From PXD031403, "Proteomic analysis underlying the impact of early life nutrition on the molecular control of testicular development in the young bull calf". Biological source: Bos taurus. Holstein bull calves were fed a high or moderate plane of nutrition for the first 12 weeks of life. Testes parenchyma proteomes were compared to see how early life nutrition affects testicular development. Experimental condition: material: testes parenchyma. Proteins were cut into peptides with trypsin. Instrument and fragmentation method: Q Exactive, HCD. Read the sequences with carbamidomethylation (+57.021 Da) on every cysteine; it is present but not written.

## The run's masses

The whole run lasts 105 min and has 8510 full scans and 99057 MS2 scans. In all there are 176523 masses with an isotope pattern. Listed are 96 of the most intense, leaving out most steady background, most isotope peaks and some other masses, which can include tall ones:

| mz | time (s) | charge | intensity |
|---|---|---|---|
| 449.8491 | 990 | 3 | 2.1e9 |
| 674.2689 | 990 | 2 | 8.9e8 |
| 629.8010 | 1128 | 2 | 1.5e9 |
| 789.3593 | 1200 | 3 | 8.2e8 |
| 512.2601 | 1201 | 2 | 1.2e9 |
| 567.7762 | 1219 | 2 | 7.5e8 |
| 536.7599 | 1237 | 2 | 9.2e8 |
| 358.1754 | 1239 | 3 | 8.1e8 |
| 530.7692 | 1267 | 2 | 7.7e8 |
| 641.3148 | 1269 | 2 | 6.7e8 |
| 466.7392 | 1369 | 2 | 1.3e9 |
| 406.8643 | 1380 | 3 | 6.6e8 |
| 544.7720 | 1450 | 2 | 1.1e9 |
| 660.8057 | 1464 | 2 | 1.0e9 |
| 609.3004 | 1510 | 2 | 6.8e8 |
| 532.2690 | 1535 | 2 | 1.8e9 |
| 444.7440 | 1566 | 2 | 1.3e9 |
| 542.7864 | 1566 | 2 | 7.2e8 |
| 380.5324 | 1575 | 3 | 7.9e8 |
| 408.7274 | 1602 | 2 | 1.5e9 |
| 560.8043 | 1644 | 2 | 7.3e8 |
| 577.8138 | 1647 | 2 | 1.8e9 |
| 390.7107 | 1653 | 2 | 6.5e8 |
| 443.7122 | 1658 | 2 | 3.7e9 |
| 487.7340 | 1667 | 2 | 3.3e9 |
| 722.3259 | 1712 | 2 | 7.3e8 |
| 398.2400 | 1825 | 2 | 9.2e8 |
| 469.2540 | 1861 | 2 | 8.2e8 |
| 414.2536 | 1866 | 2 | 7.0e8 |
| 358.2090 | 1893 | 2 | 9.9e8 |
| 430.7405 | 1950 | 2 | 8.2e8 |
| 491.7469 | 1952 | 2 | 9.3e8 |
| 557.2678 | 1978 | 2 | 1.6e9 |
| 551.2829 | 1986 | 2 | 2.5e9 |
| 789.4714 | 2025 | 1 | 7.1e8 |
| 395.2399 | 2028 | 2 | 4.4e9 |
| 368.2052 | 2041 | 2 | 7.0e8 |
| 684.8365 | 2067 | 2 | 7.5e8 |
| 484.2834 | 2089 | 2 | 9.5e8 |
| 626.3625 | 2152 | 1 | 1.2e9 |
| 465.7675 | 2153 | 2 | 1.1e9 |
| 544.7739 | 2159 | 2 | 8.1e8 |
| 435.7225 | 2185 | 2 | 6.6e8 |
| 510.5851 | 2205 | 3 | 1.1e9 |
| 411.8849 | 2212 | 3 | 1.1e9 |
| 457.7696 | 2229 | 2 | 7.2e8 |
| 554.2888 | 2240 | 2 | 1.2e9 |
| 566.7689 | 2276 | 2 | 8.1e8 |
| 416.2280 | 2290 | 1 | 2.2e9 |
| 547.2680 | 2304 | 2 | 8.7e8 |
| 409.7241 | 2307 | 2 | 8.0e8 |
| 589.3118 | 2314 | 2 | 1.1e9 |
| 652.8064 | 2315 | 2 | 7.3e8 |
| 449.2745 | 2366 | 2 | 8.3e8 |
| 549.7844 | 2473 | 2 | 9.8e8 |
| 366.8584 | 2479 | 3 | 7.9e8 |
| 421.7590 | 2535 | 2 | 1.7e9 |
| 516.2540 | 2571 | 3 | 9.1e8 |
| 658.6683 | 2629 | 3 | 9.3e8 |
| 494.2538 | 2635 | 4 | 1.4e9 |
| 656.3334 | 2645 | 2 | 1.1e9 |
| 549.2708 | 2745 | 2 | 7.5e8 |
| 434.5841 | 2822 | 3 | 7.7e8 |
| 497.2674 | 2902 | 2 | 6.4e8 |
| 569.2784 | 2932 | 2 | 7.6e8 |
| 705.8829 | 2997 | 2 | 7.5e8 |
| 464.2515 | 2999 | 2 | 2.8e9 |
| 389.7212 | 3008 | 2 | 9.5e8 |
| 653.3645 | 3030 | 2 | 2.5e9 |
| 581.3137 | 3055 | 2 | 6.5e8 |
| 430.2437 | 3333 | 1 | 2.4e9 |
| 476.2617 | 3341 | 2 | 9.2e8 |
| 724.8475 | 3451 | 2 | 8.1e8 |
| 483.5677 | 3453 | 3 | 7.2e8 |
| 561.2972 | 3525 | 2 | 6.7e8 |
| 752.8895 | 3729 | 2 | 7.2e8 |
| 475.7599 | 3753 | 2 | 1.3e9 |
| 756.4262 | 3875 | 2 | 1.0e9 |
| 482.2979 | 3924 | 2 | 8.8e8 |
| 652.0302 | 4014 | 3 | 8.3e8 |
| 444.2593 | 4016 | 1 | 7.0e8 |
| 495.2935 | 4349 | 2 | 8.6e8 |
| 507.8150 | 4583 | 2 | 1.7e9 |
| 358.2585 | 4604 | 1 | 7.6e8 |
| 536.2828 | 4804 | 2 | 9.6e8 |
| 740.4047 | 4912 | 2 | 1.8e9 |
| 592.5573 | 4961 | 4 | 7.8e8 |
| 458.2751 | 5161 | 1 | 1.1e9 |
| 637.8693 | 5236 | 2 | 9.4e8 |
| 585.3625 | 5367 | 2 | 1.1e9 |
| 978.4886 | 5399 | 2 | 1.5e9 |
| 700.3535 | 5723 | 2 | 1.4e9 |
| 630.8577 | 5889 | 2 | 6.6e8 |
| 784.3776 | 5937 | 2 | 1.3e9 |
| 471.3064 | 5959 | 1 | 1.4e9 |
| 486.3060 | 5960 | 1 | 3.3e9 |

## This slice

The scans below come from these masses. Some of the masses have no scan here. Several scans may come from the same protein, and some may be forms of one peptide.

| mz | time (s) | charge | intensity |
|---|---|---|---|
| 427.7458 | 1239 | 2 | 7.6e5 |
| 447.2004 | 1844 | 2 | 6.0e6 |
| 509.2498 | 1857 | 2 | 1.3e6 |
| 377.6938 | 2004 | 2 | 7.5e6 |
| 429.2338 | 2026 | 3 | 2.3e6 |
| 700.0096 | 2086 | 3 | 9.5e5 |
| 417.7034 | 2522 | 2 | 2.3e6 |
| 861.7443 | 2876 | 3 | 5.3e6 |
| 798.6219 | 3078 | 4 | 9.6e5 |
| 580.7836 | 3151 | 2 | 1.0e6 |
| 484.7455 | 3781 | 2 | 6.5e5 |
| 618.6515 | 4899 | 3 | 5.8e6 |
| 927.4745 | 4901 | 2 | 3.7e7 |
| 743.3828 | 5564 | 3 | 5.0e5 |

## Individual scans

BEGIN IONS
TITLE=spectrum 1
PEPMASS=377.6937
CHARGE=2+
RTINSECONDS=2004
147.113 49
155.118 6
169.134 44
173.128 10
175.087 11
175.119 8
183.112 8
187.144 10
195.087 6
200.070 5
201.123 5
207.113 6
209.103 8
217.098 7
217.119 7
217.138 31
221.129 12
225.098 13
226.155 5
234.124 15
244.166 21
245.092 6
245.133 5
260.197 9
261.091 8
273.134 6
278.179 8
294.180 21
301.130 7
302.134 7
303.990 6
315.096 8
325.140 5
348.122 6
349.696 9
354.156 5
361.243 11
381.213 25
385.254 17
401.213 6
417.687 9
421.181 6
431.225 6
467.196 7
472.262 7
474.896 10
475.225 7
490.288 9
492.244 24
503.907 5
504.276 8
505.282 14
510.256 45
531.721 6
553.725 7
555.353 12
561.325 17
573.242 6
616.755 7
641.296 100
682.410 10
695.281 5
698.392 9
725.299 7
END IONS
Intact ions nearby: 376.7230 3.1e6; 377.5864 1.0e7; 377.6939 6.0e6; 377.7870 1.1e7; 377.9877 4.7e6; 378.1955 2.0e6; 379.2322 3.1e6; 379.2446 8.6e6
Peak assignments: no assignments
Peptide: unassigned

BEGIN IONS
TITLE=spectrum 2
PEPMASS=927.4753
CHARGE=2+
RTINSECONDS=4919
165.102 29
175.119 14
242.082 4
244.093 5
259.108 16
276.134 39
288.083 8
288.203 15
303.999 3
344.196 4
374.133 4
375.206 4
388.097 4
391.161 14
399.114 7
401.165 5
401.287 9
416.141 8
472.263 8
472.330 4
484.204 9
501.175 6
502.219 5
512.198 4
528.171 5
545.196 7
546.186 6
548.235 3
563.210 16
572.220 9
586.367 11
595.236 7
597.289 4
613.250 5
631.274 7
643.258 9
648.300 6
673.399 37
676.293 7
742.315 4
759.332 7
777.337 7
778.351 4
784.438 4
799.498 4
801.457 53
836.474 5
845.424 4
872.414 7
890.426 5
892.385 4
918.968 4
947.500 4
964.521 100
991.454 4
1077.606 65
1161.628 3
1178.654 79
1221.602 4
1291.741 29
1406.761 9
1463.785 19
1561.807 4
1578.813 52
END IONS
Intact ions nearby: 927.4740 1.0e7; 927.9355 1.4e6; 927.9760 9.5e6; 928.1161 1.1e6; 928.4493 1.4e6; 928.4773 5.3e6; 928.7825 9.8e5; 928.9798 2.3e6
Peak assignments: {"y1+": 175.119, "int. QD": 244.093, "b2-NH3+": 259.108, "b2+": 276.134, "int. DGD": 288.083, "y2+": 288.203, "b3-NH3+": 374.133, "b3+": 391.161, "int. DGDL": 401.165, "y3+": 401.287, "int. QDGD": 416.141, "b5-H2O+": 545.196, "b5-NH3+": 546.186, "b5+": 563.210, "y5+": 586.367, "a6+": 648.300, "y6+": 673.399, "b6+": 676.293, "b7-H2O+": 759.332, "b7+": 777.337, "y7-NH3+": 784.438, "y7+": 801.457, "y15-NH3++": 845.424, "b8-H2O+": 872.414, "b8+": 890.426, "precursor-NH3++": 918.968, "y8-NH3+": 947.500, "y8+": 964.521, "y9+": 1077.606, "y10-NH3+": 1161.628, "y10+": 1178.654, "y11+": 1291.741, "y12+": 1406.761, "y13+": 1463.785, "y14+": 1578.813}
Peptide: FQDGDLTLYQSNAILR (near certain)
Protein: Glutathione S-transferase P (GSTP1, P28801)

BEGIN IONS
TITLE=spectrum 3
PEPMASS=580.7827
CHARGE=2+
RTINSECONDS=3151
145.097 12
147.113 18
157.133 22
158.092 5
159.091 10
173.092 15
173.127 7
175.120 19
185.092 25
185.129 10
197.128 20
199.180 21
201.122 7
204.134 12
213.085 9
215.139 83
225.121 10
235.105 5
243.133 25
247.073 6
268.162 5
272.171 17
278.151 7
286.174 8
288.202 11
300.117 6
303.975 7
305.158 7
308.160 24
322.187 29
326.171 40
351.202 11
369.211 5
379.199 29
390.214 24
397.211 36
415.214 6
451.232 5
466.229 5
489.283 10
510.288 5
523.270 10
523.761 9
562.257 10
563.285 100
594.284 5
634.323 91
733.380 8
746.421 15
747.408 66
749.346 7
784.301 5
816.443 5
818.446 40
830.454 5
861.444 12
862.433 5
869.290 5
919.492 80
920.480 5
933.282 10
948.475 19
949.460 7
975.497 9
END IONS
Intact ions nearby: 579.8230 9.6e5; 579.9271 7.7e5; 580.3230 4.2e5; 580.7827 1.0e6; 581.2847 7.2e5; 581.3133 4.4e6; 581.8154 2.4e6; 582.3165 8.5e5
Peak assignments: {"y1+": 147.113, "imm W": 159.091, "a2+": 185.092, "y2+": 204.134, "b2+": 213.085, "b3+": 300.117, "y3+": 390.214, "y9-NH3++": 466.229, "y4+": 489.283, "y10++": 523.270, "y7+": 746.421, "y8+": 861.444, "y9+": 948.475}
Peptide: DPSDGSIVWGK (very likely)
Protein: Maltase-glucoamylase (MGAM, A0ABI0NWJ5)
Likely co-fragmented peptide: EITALAPSTMK (2+, m/z 581.31): b2+ 243.133, y2+ 278.151, y3+ 379.199, y5+ 563.285, y6+ 634.323, y7+ 747.408, y8+ 818.446, y9+ 919.492

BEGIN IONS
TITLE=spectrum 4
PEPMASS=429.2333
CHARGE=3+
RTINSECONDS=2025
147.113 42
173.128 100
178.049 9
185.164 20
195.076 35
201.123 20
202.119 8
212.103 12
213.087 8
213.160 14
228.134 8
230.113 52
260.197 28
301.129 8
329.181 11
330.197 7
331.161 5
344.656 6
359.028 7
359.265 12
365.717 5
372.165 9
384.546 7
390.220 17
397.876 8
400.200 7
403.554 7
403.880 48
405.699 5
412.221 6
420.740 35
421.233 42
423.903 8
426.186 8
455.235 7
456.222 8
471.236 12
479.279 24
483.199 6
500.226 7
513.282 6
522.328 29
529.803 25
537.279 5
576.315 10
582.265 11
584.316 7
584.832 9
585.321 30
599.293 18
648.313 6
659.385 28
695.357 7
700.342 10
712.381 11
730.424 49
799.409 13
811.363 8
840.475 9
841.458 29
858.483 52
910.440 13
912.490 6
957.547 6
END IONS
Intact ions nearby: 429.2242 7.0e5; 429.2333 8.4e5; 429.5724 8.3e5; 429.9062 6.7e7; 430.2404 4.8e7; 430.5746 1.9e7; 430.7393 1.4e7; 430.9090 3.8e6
Peak assignments: {"y1+": 147.113, "b2-H2O+": 195.076, "b2+": 213.087, "y2+": 260.197, "y10+++": 390.220, "b8++": 455.235, "y8++": 479.279, "y10-NH3++": 576.315, "y8+": 957.547}
Peptide: DPNIRNAQDLK selected as M+2 (very likely)
Protein: Collagen alpha-1(VI) chain (COL6A1, E1BI98)

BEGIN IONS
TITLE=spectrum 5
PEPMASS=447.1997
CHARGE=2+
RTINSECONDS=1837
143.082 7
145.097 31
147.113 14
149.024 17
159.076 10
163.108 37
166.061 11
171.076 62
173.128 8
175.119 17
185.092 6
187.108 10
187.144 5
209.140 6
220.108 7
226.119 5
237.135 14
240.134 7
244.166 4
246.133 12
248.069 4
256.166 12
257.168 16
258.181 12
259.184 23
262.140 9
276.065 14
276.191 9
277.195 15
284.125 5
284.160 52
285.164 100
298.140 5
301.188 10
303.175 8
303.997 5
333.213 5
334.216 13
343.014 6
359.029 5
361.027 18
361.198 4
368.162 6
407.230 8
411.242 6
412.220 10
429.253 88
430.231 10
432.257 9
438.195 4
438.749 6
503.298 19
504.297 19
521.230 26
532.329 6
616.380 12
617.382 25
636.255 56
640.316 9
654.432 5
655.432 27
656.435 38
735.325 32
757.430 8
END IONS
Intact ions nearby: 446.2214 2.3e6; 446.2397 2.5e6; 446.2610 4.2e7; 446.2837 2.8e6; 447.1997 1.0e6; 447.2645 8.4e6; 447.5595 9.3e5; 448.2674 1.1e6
Peak assignments: {"b2+": 159.076, "y1+": 175.119, "b3-H2O+": 240.134, "y2+": 361.198, "y5++": 368.162, "precursor-H2O++": 438.195, "y3+": 521.230, "y4+": 636.255, "y5+": 735.325}
Peptide: GTVDCWR (near certain)
Protein: ADP/ATP translocase 3 (SLC25A6, P32007) (or a close relative)

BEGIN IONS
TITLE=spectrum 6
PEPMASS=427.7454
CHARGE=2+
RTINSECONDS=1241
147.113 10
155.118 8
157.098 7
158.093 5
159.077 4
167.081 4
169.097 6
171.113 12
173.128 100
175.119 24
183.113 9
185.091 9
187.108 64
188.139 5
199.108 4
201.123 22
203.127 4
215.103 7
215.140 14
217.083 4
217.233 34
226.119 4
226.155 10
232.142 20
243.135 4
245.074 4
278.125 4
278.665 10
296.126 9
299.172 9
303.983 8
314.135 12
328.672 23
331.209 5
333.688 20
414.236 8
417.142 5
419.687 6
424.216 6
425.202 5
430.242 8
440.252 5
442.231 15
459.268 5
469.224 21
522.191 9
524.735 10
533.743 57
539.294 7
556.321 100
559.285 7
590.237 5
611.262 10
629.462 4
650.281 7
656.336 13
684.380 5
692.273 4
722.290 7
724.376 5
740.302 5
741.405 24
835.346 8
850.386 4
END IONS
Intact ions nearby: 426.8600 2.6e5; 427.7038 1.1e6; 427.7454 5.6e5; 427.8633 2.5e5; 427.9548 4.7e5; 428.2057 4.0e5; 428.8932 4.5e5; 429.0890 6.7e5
Peak assignments: {"y1-NH3+": 158.093, "b2+": 171.113, "y1+": 175.119, "y5++": 278.665, "b3+": 299.172, "y3+": 331.209, "y4+": 459.268, "y5-NH3+": 539.294, "y5+": 556.321, "y6+": 684.380, "y7-NH3+": 724.376, "y7+": 741.405}
Peptide: LGQPQGVR (near certain)
Protein: Protein phosphatase 6 regulatory subunit 1 (PPP6R1, G3N214)

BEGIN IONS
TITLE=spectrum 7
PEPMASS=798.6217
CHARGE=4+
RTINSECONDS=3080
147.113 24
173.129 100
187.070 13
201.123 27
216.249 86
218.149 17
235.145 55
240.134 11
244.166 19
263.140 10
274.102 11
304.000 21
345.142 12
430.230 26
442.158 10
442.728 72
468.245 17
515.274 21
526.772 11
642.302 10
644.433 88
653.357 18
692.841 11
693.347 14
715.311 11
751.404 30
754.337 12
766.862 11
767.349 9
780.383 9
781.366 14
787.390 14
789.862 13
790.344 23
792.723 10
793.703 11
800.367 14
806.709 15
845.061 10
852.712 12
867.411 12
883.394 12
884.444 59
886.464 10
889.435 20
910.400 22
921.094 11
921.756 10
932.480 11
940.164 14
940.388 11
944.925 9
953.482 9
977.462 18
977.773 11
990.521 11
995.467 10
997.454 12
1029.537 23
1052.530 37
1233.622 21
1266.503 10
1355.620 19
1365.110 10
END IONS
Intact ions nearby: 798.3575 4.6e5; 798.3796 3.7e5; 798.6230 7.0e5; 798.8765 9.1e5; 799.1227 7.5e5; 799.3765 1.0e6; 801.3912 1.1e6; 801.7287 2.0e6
Peak assignments: {"y1+": 147.113, "b2+": 187.070, "y2-NH3+": 201.123, "y2+": 218.149, "int. GES": 274.102, "int. ATGD": 345.142, "b5-H2O+": 442.158, "y9++": 442.728, "y11++": 526.772, "y8+": 787.390, "y9-NH3+": 867.411, "y9+": 884.444, "y11+": 1052.530, "b13-NH3+": 1266.503}
Peptide: GEGESPPVNGTEEAAGATGDAIEPAPPSQGAEAK (toss-up)
Protein: MARCKS-related protein (MARCKSL1, Q0VBZ9), if the peptide is right

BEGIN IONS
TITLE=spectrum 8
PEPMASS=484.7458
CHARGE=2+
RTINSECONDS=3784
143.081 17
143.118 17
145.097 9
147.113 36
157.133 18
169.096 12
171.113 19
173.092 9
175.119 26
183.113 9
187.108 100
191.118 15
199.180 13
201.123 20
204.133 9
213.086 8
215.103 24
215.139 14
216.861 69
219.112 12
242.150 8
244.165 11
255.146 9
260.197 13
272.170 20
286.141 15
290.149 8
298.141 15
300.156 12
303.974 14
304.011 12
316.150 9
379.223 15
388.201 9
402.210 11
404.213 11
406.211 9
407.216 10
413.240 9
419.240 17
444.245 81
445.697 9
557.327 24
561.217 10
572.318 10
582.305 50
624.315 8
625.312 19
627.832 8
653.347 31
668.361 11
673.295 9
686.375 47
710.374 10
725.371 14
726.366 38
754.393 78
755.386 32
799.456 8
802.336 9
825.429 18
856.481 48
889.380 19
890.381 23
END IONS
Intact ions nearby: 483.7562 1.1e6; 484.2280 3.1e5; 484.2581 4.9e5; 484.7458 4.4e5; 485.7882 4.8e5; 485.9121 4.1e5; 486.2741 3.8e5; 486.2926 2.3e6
Peak assignments: {"y1+": 175.119, "a2+": 187.108, "b2+": 215.103, "y2-NH3+": 255.146, "y2+": 272.170, "b3-H2O+": 298.141, "b3+": 316.150, "y3-NH3+": 402.210, "y3+": 419.240, "y4+": 582.305, "y5+": 653.347, "y6+": 754.393}
Peptide: DVTAYFPR (near certain)
Protein: Maltase-glucoamylase (MGAM, A0ABI0NWJ5)

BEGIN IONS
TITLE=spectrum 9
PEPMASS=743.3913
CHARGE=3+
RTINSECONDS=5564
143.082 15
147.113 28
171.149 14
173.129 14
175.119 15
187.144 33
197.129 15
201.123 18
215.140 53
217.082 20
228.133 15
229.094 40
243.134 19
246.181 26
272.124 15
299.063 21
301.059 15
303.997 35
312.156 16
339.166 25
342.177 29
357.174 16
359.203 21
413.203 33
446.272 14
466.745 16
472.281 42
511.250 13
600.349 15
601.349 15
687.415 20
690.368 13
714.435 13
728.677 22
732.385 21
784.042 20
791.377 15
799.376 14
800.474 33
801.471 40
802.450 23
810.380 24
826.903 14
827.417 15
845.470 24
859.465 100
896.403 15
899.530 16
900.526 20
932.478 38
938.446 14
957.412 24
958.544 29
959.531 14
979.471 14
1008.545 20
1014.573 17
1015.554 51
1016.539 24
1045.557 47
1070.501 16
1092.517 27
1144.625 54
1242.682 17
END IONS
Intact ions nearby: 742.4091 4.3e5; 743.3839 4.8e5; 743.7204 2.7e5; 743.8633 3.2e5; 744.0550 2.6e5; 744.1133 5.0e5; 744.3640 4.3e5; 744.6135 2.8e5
Peak assignments: {"b2+": 143.082, "y1+": 175.119, "b3+": 272.124, "y4+": 446.272, "b6+": 511.250, "y6+": 687.415, "y7+": 802.450, "y8+": 859.465, "b10+": 957.412, "y9+": 958.544, "y10+": 1045.557, "b11+": 1070.501}
Peptide: AAEPAASCQALLSVGDLQASLR (very likely)
Protein: Protein phosphatase 6 regulatory subunit 1 (PPP6R1, G3N214)

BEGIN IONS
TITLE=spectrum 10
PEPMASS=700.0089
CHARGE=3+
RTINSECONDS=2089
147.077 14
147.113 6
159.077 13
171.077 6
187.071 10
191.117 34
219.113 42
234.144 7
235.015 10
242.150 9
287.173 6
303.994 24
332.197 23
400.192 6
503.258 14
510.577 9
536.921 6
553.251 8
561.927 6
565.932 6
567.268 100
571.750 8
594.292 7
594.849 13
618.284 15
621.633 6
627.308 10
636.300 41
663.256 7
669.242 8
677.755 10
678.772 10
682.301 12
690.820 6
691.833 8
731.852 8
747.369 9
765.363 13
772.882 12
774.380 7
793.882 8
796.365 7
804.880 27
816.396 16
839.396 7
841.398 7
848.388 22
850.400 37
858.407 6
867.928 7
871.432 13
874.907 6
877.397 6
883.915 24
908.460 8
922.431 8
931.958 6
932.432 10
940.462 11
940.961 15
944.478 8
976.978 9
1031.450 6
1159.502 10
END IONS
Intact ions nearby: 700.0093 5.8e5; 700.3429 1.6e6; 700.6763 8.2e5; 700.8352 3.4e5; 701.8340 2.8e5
Peak assignments: {"y1+": 147.077, "a2+": 191.117, "b2+": 219.113, "b3+": 332.197, "y5+": 503.258, "y6+": 618.284, "y17+++": 627.308, "y12++": 691.833, "y14-CH4SO++": 772.882, "y14-NH3++": 796.365, "y14++": 804.880, "y15-CH4SO++": 816.396, "y15-H2O++": 839.396, "y15++": 848.388, "b16-H2O++": 874.907, "b16++": 883.915, "y17-CH4SO++": 908.460, "y17++": 940.462, "y17++ 13C": 940.961}
Peptide: AFLASPEHM[+15.9949]NRPIN[+0.9840]GNGKQ (likely); alternatively AFLASPEHMNRP[+15.9949]IN[+0.9840]GNGKQ (long shot)
Protein: Glutathione S-transferase P (GSTP1, P28801)

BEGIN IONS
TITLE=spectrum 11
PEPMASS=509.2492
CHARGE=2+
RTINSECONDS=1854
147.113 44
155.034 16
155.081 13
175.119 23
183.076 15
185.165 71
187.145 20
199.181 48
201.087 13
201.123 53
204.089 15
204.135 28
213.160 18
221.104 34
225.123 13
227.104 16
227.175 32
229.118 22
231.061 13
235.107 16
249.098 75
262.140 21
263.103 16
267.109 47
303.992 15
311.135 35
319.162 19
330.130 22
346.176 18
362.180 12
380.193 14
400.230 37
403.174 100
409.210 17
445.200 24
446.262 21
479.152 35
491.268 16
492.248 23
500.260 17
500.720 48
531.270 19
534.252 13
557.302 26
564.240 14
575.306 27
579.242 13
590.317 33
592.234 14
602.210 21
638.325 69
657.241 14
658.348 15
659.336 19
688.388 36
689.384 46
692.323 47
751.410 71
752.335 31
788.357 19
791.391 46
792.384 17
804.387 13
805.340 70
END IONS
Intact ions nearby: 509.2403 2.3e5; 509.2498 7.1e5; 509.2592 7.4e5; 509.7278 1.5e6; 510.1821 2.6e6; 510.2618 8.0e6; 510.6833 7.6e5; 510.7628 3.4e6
Peak assignments: {"y1+": 147.113, "a2+": 201.123, "b2+": 229.118, "y2+": 262.140, "y3+": 319.162, "y6+": 658.348}
Peptide: VEMELPGDK (toss-up)
Protein: Maltase-glucoamylase (MGAM, A0ABI0NWJ5), if the peptide is right

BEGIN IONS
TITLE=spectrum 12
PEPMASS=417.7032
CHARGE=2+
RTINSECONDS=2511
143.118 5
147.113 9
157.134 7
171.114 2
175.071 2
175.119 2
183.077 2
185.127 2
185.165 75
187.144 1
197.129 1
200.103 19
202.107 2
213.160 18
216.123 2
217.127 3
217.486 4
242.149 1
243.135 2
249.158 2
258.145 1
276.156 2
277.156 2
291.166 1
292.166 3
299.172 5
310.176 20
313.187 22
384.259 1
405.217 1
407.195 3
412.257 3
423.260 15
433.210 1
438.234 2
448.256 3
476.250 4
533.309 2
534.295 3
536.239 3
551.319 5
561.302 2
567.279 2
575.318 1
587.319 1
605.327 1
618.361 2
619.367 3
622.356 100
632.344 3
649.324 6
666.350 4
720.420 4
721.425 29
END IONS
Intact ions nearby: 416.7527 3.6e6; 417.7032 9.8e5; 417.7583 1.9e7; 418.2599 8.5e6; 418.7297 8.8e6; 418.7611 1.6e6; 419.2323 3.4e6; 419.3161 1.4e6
Peak assignments: {"y1+": 147.113, "y2-H2O+": 258.145, "y2+": 276.156, "b3+": 299.172, "y3+": 407.195, "y4+": 536.239, "y5+": 649.324}
Peptide: QGIEMEK (very likely)
Protein: FERRY endosomal RAB5 effector complex subunit 3 (C5H12orf4, A0A3Q1MED0)

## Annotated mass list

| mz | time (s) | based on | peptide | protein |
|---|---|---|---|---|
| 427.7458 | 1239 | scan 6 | LGQPQGVR | PPP6R1 |
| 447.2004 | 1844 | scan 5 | GTVDCWR | SLC25A6 (or a close relative) |
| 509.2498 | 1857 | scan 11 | VEMELPGDK (uncertain) | MGAM, if the peptide is right |
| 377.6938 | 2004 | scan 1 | unknown | - |
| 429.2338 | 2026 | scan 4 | DPNIRNAQDLK selected as M+2 | COL6A1 |
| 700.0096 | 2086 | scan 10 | AFLASPEHM[+15.9949]NRPIN[+0.9840]GNGKQ (site uncertain) | GSTP1 |
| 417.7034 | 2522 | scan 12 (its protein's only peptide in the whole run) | QGIEMEK | C5H12orf4 (rests on one peptide) |
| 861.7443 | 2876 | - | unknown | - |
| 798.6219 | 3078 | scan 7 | GEGESPPVNGTEEAAGATGDAIEPAPPSQGAEAK (uncertain) | MARCKSL1, if the peptide is right |
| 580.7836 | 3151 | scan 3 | DPSDGSIVWGK | MGAM |
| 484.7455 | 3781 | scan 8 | DVTAYFPR | MGAM |
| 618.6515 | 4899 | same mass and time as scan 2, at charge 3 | FQDGDLTLYQSNAILR | GSTP1 |
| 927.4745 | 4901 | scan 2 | FQDGDLTLYQSNAILR | GSTP1 |
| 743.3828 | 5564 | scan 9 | AAEPAASCQALLSVGDLQASLR | PPP6R1 |

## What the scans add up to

- Scans 2 and 10: 2 peptides of Glutathione S-transferase P (GSTP1, P28801). These scans cover residues 56-71 and 192-210 of its 210 residues.
- Scans 3 and 8: 2 peptides of Maltase-glucoamylase (MGAM, A0ABI0NWJ5). These scans cover residues 1315-1325 and 1644-1651 of its 1850 residues. Scan 11 may belong here too.
- Scans 6 and 9: 2 peptides of Protein phosphatase 6 regulatory subunit 1 (PPP6R1, G3N214). These scans cover residues 680-687 and 796-817 of its 889 residues.